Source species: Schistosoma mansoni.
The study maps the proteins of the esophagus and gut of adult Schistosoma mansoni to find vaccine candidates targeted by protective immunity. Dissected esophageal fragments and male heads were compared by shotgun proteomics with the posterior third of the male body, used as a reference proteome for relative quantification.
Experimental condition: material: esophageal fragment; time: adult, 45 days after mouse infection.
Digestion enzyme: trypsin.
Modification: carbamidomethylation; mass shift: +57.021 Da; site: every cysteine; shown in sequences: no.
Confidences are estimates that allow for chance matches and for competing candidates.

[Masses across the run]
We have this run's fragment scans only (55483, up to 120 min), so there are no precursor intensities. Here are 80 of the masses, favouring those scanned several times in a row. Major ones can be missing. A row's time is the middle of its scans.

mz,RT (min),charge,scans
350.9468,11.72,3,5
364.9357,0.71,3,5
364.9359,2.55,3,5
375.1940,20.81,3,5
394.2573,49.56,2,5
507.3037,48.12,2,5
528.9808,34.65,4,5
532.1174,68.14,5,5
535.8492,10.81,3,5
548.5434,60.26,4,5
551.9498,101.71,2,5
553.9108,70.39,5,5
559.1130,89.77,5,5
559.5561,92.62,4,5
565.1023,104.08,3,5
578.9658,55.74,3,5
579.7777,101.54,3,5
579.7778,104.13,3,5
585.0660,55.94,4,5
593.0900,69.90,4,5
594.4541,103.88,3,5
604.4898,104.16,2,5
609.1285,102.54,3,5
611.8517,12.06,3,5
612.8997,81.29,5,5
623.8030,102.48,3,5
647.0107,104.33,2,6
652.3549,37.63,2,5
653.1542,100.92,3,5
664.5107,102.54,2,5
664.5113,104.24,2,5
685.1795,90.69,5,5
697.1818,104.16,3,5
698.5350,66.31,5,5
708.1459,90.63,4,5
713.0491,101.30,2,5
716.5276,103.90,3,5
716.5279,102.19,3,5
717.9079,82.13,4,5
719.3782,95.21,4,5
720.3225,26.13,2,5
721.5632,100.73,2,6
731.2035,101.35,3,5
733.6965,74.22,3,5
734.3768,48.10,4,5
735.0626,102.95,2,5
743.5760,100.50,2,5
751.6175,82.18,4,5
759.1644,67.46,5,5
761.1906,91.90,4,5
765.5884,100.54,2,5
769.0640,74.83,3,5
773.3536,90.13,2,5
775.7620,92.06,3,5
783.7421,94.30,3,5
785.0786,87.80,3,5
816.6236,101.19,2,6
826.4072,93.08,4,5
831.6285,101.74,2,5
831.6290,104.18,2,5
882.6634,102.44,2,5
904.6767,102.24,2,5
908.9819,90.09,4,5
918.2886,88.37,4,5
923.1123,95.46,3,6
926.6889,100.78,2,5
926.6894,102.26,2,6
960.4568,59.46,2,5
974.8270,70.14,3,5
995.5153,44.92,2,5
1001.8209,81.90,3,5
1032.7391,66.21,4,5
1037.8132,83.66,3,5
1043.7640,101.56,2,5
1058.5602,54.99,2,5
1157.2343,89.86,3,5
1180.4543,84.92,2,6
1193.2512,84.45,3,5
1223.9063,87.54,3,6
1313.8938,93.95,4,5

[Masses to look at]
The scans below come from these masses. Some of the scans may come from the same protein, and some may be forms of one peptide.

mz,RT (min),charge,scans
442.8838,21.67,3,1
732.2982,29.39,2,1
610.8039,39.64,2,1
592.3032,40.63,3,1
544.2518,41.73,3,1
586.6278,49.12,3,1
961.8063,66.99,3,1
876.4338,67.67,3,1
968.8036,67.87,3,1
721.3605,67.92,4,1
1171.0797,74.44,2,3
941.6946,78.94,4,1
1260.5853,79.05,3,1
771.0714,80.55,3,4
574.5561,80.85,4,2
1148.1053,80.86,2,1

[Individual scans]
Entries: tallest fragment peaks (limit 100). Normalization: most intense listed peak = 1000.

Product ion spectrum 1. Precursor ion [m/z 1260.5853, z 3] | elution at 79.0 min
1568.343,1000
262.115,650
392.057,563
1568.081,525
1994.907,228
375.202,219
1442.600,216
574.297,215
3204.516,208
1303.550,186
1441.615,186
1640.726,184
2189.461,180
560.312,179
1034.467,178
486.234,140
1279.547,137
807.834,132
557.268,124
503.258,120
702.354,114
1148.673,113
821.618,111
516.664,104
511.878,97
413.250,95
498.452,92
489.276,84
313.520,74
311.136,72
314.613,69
Interpretation: FNLQAQLTSLQM[+15.9949]DYDNLQAKYDEESEEASNLR
Confidence: 0.90
Next best: none in contention
Ions assigned: b2 (262.115), b17-NH3 (1994.907), b3 (375.202), b5 (574.297), y12 (1441.615), y14 (1640.726), y5 (560.312), y9 (1034.467), b4-NH3 (486.234), b5-NH3 (557.268), b4 (503.258), b6 (702.354), y4 (489.276)

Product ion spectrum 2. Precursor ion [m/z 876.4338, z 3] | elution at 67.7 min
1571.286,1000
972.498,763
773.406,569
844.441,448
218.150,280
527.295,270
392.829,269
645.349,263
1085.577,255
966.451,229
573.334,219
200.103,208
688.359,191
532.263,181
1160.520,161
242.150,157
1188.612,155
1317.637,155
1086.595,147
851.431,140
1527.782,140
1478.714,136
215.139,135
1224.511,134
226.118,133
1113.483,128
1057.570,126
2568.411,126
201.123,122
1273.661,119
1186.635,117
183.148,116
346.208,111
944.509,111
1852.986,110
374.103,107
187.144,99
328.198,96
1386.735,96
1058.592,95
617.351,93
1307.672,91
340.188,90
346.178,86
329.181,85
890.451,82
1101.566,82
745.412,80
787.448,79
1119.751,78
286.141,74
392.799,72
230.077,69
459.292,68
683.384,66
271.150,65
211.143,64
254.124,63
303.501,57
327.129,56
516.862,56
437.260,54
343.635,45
Interpretation: NRFNLQAQLTSLQM[+15.9949]DYDNLQAK
Confidence: 0.99
Next best: none in contention
Ions assigned: b8 (972.498), b6 (773.406), b7 (844.441), y2 (218.150), b5 (645.349), b9 (1085.577), y8 (966.451), y5 (573.334), int QA (200.103), y6 (688.359), b4 (532.263), int LQ (242.150), y7 (851.431), y13-CH4SO (1478.714), int LT (215.139), y10-NH3 (1224.511), y9 (1113.483), y2-NH3 (201.123), b11 (1273.661), b10 (1186.635), y3 (346.208), a8 (944.509), int LT-CO (187.144), y3-H2O (328.198), b12 (1386.735), a5 (617.351), y3-NH3 (329.181), a6 (745.412), int DN (230.077), y4 (459.292), b2 (271.150), b2-NH3 (254.124)

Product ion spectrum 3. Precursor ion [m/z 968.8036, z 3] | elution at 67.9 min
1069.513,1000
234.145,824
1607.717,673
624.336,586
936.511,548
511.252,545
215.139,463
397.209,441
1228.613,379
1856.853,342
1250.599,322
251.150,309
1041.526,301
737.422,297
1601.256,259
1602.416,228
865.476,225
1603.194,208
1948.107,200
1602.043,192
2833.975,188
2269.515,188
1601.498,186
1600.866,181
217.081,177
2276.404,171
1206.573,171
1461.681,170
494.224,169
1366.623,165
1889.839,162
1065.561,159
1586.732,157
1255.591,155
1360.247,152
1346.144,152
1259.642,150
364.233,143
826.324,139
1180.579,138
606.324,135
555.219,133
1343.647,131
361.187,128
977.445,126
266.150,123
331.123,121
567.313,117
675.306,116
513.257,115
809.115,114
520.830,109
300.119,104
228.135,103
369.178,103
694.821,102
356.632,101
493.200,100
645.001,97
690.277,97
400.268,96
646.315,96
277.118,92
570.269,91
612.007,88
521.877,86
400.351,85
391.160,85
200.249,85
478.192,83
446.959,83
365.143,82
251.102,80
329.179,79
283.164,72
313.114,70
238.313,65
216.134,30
Interpretation: LTSENFELLHINQDYEAQILNYSK with a sodium ion in place of a proton (+21.982 Da) (unlocalised)
Confidence: 0.90
Next best: none in contention
Ions assigned: b9 (1069.513), y2 (234.145), y5 (624.336), y8 (936.511), y4 (511.252), b2 (215.139), y3 (397.209), y10 (1228.613), int LH (251.150), a9 (1041.526), y6 (737.422), y7 (865.476), int SE (217.081), b10 (1206.573), y4-NH3 (494.224), y9 (1065.561), int LLH (364.233), b7-NH3 (826.324), y19++ (1180.579), y5-H2O (606.324), y11 (1343.647), int SEN (331.123), b6-NH3 (675.306), int IN (228.135), int ENF (391.160), int SENF (478.192), int NYS (365.143), int YS (251.102), int SEN-H2O (313.114), y2-H2O (216.134)

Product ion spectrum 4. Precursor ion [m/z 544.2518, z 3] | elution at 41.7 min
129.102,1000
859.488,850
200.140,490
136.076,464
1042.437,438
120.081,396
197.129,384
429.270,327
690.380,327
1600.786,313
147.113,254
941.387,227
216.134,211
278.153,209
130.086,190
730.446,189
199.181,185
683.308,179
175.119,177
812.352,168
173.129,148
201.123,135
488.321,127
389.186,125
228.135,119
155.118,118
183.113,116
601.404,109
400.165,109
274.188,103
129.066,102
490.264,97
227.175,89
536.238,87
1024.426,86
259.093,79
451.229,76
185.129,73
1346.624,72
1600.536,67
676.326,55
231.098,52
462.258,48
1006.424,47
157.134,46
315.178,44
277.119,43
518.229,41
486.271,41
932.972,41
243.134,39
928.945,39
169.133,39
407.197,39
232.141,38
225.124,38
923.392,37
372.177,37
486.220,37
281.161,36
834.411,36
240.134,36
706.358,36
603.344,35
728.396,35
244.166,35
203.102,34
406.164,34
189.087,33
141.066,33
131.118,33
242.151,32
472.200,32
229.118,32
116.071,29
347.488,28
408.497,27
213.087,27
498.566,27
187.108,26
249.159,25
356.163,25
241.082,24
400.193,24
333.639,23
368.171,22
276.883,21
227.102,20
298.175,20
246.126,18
Interpretation: ELMSKTEEFEEMK
Confidence: 0.99
Next best: none in contention
Ions assigned: y1-H2O (129.102), y8 (1042.437), immonium F (120.081), y1 (147.113), y7 (941.387), y2 (278.153), y1-NH3 (130.086), y5 (683.308), y6 (812.352), y3-H2O (389.186), y4 (536.238), y8-H2O (1024.426), y4-H2O (518.229), b2 (243.134), y3 (407.197), b2-H2O (225.124), y7-H2O (923.392), int EEF (406.164), b3-H2O (356.163)

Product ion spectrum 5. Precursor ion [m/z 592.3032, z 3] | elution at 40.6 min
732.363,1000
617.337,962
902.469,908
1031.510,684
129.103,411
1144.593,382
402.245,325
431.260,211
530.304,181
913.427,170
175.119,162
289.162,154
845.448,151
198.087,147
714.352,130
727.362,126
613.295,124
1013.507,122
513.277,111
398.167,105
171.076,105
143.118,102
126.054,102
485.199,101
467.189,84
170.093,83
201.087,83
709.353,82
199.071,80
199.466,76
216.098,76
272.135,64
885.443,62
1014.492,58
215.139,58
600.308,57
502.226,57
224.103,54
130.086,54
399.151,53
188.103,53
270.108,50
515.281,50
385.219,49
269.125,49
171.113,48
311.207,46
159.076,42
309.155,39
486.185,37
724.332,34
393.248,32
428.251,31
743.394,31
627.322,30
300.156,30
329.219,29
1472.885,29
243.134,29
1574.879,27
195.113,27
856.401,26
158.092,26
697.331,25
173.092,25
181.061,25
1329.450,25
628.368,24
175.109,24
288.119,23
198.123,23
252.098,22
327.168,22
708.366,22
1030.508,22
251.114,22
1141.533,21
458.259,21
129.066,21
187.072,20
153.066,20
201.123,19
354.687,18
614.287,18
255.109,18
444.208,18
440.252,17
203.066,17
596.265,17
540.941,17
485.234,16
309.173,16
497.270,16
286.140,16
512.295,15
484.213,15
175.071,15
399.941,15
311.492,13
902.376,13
Interpretation: QSAESKLEGLDSQLNR
Confidence: 0.99
Next best: none in contention
Ions assigned: y6 (732.363), y5 (617.337), y8 (902.469), y9 (1031.510), y10 (1144.593), y3 (402.245), y4 (530.304), b9-NH3 (913.427), y1 (175.119), y2 (289.162), y7 (845.448), b2-H2O (198.087), y6-H2O (714.352), b7-NH3 (727.362), b6-H2O (613.295), y9-H2O (1013.507), y4-NH3 (513.277), b4-H2O (398.167), int GL-CO (143.118), b5-H2O (485.199), int AE (201.087), b2-NH3 (199.071), b2 (216.098), y2-NH3 (272.135), y8-NH3 (885.443), y9-NH3 (1014.492), int LE-CO (215.139), y5-NH3 (600.308), b4-NH3 (399.151), a2 (188.103), b3-NH3 (270.108), y3-NH3 (385.219), b3-H2O (269.125), int GL (171.113), int SKL-H2O (311.207), int SA (159.076), b5-NH3 (486.185), int KLEG (428.251), int LEG (300.156), int SKL (329.219), int LE (243.134), b8-NH3 (856.401), y1-NH3 (158.092), int AE-CO (173.092), int SAE (288.119), b11-NH3 (1141.533), int ESKL (458.259), int EG (187.072), int LDSQ (444.208), int DS (203.066), y5++ (309.173), int GLD (286.140), y4-H2O (512.295), int DS-CO (175.071)

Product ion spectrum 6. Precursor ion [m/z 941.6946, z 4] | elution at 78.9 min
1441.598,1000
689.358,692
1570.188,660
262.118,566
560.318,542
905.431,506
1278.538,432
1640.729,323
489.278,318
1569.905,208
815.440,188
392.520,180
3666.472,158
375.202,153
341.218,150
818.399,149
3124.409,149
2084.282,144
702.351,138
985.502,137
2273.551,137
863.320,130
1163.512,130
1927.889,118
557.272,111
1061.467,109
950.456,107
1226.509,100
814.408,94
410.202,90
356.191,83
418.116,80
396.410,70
Compared with scan 1, this peptide measures about 15.98 Da lighter. Recurring here: that scan's b2, b3, b6, y4, y5, y12 and y14.
Interpretation: FNLQAQLTSLQMDYDNLQAKYDEESEEASNLR
Confidence: 0.90
Next best: none in contention
Ions assigned: y12 (1441.598), y6 (689.358), b2 (262.118), y5 (560.318), y8 (905.431), y11 (1278.538), y14 (1640.729), y4 (489.278), b7 (815.440), b3 (375.202), y7 (818.399), b6 (702.351), b9-H2O (985.502), y10 (1163.512), b5-NH3 (557.272), int NLQ (356.191)

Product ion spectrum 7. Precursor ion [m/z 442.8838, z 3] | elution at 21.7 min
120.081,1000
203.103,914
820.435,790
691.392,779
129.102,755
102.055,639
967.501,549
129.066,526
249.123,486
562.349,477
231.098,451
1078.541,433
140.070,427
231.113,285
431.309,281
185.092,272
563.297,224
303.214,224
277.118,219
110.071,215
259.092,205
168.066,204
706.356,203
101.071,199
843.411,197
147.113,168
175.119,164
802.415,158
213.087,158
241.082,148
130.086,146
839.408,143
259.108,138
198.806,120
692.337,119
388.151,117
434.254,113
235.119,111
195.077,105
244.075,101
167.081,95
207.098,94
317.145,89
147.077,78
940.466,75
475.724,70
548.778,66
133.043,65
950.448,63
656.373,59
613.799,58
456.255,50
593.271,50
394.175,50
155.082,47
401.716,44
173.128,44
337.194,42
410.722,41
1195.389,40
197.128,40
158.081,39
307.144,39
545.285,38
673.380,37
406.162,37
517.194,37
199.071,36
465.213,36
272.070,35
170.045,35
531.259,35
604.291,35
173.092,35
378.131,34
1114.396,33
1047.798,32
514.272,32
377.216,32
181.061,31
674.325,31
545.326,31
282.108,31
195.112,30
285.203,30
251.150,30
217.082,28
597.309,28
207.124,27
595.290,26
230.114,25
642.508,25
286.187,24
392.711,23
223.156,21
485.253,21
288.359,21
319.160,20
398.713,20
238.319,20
Interpretation: TEEFEEMKRK
Confidence: 0.99
Next best: none in contention
Ions assigned: immonium F (120.081), a2 (203.103), y6 (820.435), y5 (691.392), y1-H2O (129.102), immonium E (102.055), y7 (967.501), int EF-CO (249.123), y4 (562.349), b2 (231.098), y8-H2O (1078.541), y3 (431.309), y2 (303.214), int EF (277.118), int EE (259.092), y1 (147.113), b2-H2O (213.087), int EE-H2O (241.082), y1-NH3 (130.086), int EF-H2O (259.108), int EEF-H2O (388.151), y8++ (548.778), y6-H2O++ (401.716), y5-H2O++ (337.194), y6++ (410.722), int EMKR (545.285), y5-H2O (673.380), int EEF (406.162), y9-H2O++ (604.291), y4-NH3 (545.326), y2-H2O (285.203), y2-NH3 (286.187)
Probably mixed in: ECPPHLQASCK [z=3] - y2 (307.144), y3 (394.175), y4 (465.213), y5 (593.271), y6 (706.356), y7 (843.411), y8 (940.466)

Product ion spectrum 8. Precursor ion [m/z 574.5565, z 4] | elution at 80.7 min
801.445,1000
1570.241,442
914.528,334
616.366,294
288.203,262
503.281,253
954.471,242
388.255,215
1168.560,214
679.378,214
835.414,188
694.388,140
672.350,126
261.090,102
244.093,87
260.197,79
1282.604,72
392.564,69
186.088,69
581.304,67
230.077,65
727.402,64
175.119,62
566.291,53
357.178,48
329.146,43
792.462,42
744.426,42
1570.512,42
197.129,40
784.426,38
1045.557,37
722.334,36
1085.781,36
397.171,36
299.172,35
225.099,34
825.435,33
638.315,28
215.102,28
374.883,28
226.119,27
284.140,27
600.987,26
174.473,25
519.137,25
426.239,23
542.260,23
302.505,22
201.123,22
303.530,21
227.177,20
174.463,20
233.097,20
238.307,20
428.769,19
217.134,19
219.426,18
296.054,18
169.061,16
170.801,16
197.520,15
Interpretation: DKSHLIMEVDNVLGQLDGALK
Confidence: 0.99
Next best: none in contention
Ions assigned: y8 (801.445), y9 (914.528), y6 (616.366), y5 (503.281), b8 (954.471), y4 (388.255), b10 (1168.560), b6 (694.388), int ME (261.090), int DGA (244.093), y2 (260.197), b11 (1282.604), int GQ (186.088), b5 (581.304), int DN (230.077), y20+++ (727.402), int QLD (357.178), int VDN (329.146), y7 (744.426), y8-NH3 (784.426), int LGQ (299.172), int SH (225.099), b7 (825.435), int VD (215.102), b2-H2O (226.119), int LI (227.177), int ME-CO (233.097)
Probably mixed in: IPWFQYPIIYDIR [z=3] - y1 (175.119), y2 (288.203), y4 (566.291), b5 (672.350), y5 (679.378), y6 (792.462), b6 (835.414), b8 (1045.557)

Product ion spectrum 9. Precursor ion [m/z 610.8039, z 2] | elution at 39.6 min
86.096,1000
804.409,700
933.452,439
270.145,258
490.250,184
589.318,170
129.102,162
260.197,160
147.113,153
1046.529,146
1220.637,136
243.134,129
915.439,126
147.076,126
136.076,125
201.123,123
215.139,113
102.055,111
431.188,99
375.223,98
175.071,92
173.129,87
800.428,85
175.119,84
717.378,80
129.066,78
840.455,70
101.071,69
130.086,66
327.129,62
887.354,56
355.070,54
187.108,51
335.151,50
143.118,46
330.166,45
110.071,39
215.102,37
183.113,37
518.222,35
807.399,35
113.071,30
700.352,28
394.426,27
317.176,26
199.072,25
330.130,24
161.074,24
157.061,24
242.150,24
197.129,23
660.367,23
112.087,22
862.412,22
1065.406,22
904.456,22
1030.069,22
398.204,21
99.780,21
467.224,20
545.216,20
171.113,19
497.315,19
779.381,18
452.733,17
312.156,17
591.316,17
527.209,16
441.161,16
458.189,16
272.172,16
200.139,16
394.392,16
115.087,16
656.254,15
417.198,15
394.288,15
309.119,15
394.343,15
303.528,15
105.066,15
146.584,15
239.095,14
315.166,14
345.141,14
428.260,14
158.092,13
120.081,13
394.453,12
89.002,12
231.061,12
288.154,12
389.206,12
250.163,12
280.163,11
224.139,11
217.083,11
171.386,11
Interpretation: SSLESQVDDLK
Confidence: 0.99
Next best: none in contention
Ions assigned: immonium L/I (86.096), y7 (804.409), y8 (933.452), b3-H2O (270.145), y4 (490.250), y5 (589.318), y1-H2O (129.102), y2 (260.197), y1 (147.113), y9 (1046.529), int LE (243.134), y8-H2O (915.439), a2 (147.076), int SL (201.123), int LE-CO (215.139), immonium E (102.055), y3 (375.223), b2 (175.071), int SL-CO (173.129), y6 (717.378), immonium Q (101.071), y1-NH3 (130.086), int ESQ-H2O (327.129), int VD-CO (187.108), int SLE (330.166), int VD (215.102), int SL-H2O (183.113), y6-NH3 (700.352), int ES-H2O (199.072), int VDD (330.130), b2-H2O (157.061), y8++ (467.224), int SLE-H2O (312.156), int QVDD (458.189), b4 (417.198), int SQV (315.166), int ESQ (345.141), int DD (231.061), b3 (288.154), a4 (389.206), int ES (217.083)

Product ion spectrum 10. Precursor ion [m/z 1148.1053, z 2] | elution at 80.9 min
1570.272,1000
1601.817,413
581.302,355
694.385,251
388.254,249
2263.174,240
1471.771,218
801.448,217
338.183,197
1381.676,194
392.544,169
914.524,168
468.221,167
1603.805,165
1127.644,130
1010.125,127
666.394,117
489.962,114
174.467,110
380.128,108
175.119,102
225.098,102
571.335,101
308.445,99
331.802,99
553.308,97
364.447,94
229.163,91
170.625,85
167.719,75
The same neutral mass as scan 8, at another charge and at about the same time. Recurring here: scan 8's b5, b6, y4, y8 and y9.
Interpretation: DKSHLIMEVDNVLGQLDGALK
Confidence: 0.90
Next best: none in contention
Ions assigned: y15 (1601.817), b5 (581.302), b6 (694.385), y4 (388.254), y8 (801.448), int SHL (338.183), b12 (1381.676), y9 (914.524), b4 (468.221), y11 (1127.644), a6 (666.394), a5 (553.308)

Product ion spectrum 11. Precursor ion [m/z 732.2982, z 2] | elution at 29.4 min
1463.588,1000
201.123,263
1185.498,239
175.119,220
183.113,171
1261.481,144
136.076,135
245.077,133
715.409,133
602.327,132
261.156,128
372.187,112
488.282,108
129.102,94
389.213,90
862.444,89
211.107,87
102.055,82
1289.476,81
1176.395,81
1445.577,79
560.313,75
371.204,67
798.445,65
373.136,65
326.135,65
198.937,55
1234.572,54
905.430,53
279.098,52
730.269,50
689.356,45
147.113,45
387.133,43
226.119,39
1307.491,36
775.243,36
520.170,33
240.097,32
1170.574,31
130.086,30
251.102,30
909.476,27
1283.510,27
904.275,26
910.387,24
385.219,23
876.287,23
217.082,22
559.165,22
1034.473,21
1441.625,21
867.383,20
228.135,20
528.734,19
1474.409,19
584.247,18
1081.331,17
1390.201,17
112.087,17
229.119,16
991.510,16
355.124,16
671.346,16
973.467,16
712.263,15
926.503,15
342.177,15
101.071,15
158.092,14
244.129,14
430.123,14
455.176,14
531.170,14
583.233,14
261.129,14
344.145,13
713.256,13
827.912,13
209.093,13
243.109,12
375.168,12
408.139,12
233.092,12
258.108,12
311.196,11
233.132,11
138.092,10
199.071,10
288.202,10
Relative to scan 6, this peptide measures about 2300.17 Da lighter. The peaks in common include that scan's y5, y6 and y8.
Interpretation: YDEESEEASNLR + a sodium ion in place of a proton (+21.982 Da) (site open)
Confidence: 0.90
Next best: none in contention
Ions assigned: p (1463.588), y10 (1185.498), y1 (175.119), a11 (1261.481), immonium Y (136.076), immonium E (102.055), b11 (1289.476), b10 (1176.395), y5 (560.313), y8 (905.430), b2 (279.098), y6 (689.356), b6 (775.243), a2 (251.102), y11-NH3 (1283.510), b7 (904.275), y3-NH3 (385.219), a7 (876.287), b4 (559.165), y9 (1034.473), y10-H2O++ (584.247), immonium R-NH3 (112.087), y6-H2O (671.346), y1-NH3 (158.092), b3 (430.123), a4 (531.170), y2 (288.202)

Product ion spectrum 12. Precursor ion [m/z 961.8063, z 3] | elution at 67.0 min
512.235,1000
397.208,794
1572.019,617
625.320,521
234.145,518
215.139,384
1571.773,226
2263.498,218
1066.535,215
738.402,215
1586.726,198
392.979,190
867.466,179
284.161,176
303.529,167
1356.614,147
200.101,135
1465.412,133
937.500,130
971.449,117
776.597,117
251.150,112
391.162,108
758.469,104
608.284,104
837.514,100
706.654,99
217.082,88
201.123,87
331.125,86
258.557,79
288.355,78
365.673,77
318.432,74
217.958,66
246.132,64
Compared with scan 3, the neutral mass is about 20.99 Da lighter. The peaks in common include that scan's b2, y2 and y3.
Interpretation: LTSENFELLHINQDYEAQILN[+0.9840]YSK
Confidence: 0.90
Next best: none in contention
Ions assigned: y4 (512.235), y3 (397.208), y5 (625.320), y2 (234.145), b2 (215.139), y9 (1066.535), y6 (738.402), y13 (1586.726), b3-H2O (284.161), int AQ (200.101), y8 (937.500), int LH (251.150), int ENF (391.162), int SE (217.082), int SEN (331.125)

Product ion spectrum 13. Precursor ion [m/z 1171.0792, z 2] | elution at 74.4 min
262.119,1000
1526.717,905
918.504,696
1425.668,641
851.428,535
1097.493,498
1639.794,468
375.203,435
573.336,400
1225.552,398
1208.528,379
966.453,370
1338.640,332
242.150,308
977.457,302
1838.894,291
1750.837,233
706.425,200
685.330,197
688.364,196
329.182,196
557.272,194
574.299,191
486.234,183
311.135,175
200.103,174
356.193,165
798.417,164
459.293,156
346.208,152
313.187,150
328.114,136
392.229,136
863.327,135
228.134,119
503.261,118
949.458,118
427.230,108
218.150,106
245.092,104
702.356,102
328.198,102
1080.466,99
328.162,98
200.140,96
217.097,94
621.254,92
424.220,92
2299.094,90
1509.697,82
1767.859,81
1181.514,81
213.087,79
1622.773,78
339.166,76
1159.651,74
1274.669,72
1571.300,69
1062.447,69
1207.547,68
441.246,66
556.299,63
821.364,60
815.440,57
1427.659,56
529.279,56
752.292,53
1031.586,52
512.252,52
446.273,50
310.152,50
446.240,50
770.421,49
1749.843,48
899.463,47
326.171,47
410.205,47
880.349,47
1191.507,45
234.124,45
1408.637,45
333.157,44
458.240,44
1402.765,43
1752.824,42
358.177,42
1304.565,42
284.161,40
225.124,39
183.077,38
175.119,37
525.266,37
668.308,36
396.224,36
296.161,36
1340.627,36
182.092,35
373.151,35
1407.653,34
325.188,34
Against scan 6, the neutral mass is about 1422.61 Da lighter. Shared peaks include scan 6's b2, b3, b6 and b7.
Interpretation: FNLQAQLTSLQMDYDNLQAK
Confidence: 0.99
Next best: none in contention
Ions assigned: b2 (262.119), y13 (1526.717), y12 (1425.668), y7 (851.428), y9 (1097.493), y14 (1639.794), b3 (375.203), y5 (573.336), y10 (1225.552), y10-NH3 (1208.528), y8 (966.453), y11 (1338.640), int LQ (242.150), y16 (1838.894), b6-NH3 (685.330), y6 (688.364), y3-NH3 (329.182), b5-NH3 (557.272), b5 (574.299), b4-NH3 (486.234), int QA (200.103), int NLQ (356.193), b7-NH3 (798.417), y4 (459.293), y3 (346.208), int LQA (313.187), int NL (228.134), b4 (503.261), int NLQA (427.230), y2 (218.150), b2-NH3 (245.092), b6 (702.356), y3-H2O (328.198), y9-NH3 (1080.466), int QAQ (328.162), y2-H2O (200.140), y13-NH3 (1509.697), y15 (1767.859), y14-NH3 (1622.773), y10-H2O (1207.547), int LQAQ (441.246), b7 (815.440), y15-H2O (1749.843), b8-NH3 (899.463), a2 (234.124), y12-NH3 (1408.637), b3-NH3 (358.177), y12-H2O (1407.653)

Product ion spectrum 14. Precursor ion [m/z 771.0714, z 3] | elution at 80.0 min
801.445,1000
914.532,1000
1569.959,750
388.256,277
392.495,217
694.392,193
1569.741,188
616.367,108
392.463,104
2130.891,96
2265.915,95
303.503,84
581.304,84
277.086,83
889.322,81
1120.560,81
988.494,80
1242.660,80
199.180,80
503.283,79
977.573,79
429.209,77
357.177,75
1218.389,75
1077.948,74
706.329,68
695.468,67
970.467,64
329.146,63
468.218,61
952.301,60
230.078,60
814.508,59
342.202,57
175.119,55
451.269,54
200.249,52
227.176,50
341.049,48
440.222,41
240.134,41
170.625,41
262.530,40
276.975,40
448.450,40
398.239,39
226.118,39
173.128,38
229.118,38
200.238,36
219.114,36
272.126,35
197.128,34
Against scan 8, this peptide measures about 16.00 Da heavier. Recurring here: scan 8's b5, b6, y4, y5, y6, y8 and y9. Shifted by that mass: that scan's b8 to 970.467.
Interpretation: DKSHLIM[+15.9949]EVDNVLGQLDGALK
Confidence: 0.99
Next best: none in contention
Ions assigned: y8 (801.445), y9 (914.532), y4 (388.256), b6 (694.392), y6 (616.367), b5 (581.304), int M[+15.9949]E (277.086), b10-CH4SO (1120.560), y12 (1242.660), int LI-CO (199.180), y5 (503.283), int QLD (357.177), b8 (970.467), int VDN (329.146), b4 (468.218), int DN (230.078), int SHLI (451.269), int LI (227.176), int VLGQ (398.239), b2-H2O (226.118), int EV (229.118)

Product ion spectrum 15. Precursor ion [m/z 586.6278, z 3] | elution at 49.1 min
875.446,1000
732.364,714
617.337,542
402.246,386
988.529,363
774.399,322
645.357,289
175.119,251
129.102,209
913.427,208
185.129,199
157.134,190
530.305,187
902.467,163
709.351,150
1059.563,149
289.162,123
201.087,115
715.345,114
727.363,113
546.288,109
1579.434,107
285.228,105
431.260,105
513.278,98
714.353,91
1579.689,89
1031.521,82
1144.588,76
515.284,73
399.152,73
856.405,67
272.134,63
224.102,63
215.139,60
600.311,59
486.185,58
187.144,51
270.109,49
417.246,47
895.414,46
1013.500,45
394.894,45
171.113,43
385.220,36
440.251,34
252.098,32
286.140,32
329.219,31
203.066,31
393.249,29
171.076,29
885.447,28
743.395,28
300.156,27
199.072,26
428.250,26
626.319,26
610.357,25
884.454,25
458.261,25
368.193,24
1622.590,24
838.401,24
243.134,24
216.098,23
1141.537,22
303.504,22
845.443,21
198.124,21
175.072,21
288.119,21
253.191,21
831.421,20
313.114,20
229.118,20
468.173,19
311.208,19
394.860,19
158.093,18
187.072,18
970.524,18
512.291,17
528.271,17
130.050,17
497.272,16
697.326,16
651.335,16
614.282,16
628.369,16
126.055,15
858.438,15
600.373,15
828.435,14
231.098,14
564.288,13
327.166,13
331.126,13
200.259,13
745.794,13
Compared with scan 5, the neutral mass is about 17.03 Da lighter. Recurring here: scan 5's y3, y4, y5, y6, y7, y8, y9 and y10. Moved by the same mass: scan 5's b2 to 199.072.
Interpretation: [-17.0265]-QSAESKLEGLDSQLNR
Confidence: 0.99
Next best: none in contention
Ions assigned: y6 (732.364), y5 (617.337), y3 (402.246), y1 (175.119), b9 (913.427), y4 (530.305), y8 (902.467), b7-H2O (709.351), y2 (289.162), int AE (201.087), b7 (727.363), y4-NH3 (513.278), y6-H2O (714.353), y9 (1031.521), y10 (1144.588), b4 (399.152), b8 (856.405), y2-NH3 (272.134), int LE-CO (215.139), y5-NH3 (600.311), b5 (486.185), b3 (270.109), b9-H2O (895.414), y9-H2O (1013.500), int GL (171.113), y3-NH3 (385.220), b3-H2O (252.098), int GLD (286.140), int SKL (329.219), int DS (203.066), a2 (171.076), y8-NH3 (885.447), int LEG (300.156), b2 (199.072), int KLEG (428.250), y8-H2O (884.454), int ESKL (458.261), b8-H2O (838.401), int LE (243.134), int SQ (216.098), b11 (1141.537), y7 (845.443), int DS-CO (175.072), int SAE (288.119), int DSQ-H2O (313.114), int LD (229.118), b5-H2O (468.173), int SKL-H2O (311.208), y1-NH3 (158.093), int EG (187.072), y4-H2O (512.291), b6 (614.282), y10-NH3++ (564.288), int DSQ (331.126)
Probably mixed in: LAITEVELER [z=2] - b2 (185.129), y3 (417.246), y4 (546.288), y5 (645.357), y6 (774.399), y7 (875.446), y8 (988.529), y9 (1059.563)

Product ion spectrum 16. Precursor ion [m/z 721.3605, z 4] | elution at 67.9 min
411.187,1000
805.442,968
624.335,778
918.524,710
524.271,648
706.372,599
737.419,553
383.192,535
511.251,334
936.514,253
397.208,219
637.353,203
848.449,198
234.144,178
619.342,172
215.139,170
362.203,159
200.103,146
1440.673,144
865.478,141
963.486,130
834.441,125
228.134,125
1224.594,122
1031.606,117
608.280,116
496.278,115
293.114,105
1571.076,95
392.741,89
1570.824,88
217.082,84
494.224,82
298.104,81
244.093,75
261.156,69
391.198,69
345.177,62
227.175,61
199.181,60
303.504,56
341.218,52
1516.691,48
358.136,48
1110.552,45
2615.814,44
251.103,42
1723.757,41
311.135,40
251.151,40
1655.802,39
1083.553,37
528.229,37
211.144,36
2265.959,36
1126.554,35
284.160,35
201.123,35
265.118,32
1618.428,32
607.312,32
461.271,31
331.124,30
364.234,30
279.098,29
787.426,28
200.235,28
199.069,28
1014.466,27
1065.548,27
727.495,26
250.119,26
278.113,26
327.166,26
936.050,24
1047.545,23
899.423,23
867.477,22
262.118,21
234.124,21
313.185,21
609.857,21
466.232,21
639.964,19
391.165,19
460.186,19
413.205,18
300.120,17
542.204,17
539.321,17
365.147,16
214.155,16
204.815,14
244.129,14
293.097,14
Compared with scan 12, this peptide measures about 0.98 Da lighter. Recurring here: scan 12's b2, y2 and y3. Shifted by that mass: scan 12's y4 to 511.251, y5 to 624.335, y6 to 737.419, y8 to 936.514, y9 to 1065.548.
Interpretation: LTSENFELLHINQDYEAQILNYSK
Confidence: 0.90
Next best: none in contention
Ions assigned: y5 (624.335), y6 (737.419), y4 (511.251), y8 (936.514), y3 (397.208), y7-NH3 (848.449), y2 (234.144), b2 (215.139), y7 (865.478), y4-NH3 (494.224), int LNY (391.198), int ILN (341.218), int NQD (358.136), b5-NH3 (528.229), b3-H2O (284.160), y5-NH3 (607.312), int SEN (331.124), int LLH (364.234), y9 (1065.548), b9 (1047.545), int AQI (313.185), int ENF (391.165), b4-H2O (413.205), int NYS (365.147)

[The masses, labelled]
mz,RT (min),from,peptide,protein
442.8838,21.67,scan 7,TEEFEEMKRK,Paramyosin (P06198)
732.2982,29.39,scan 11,YDEESEEASNLR with a sodium ion in place of a proton (+21.982 Da); the site is not settled,Paramyosin (P06198)
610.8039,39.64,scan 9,SSLESQVDDLK,Paramyosin (P06198)
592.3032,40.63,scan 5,QSAESKLEGLDSQLNR,Paramyosin (P06198)
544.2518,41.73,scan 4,ELMSKTEEFEEMK,Paramyosin (P06198)
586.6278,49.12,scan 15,[-17.0265]-QSAESKLEGLDSQLNR,Paramyosin (P06198)
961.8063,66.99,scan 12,LTSENFELLHINQDYEAQILN[+0.9840]YSK,Paramyosin (P06198)
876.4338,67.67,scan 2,NRFNLQAQLTSLQM[+15.9949]DYDNLQAK,Paramyosin (P06198)
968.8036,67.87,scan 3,LTSENFELLHINQDYEAQILNYSK with a sodium ion in place of a proton (+21.982 Da) (unlocalised),Paramyosin (P06198)
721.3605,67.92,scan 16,LTSENFELLHINQDYEAQILNYSK,Paramyosin (P06198)
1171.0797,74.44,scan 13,FNLQAQLTSLQMDYDNLQAK,Paramyosin (P06198)
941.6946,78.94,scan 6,FNLQAQLTSLQMDYDNLQAKYDEESEEASNLR,Paramyosin (P06198)
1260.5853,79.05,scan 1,FNLQAQLTSLQM[+15.9949]DYDNLQAKYDEESEEASNLR,Paramyosin (P06198)
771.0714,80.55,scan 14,DKSHLIM[+15.9949]EVDNVLGQLDGALK,Paramyosin (P06198)
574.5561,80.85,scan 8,DKSHLIMEVDNVLGQLDGALK,Paramyosin (P06198)
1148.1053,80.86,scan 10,DKSHLIMEVDNVLGQLDGALK,Paramyosin (P06198)

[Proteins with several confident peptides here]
- Scans 1, 2, 3, 4, 5, 6, 7, 8, 9, 10, 11, 12, 13, 14, 15 and 16: 10 peptides of Paramyosin (P06198). These scans cover residues 136-156, 159-174, 196-219, 222-232, 241-274 and 294-308 of its 866 residues.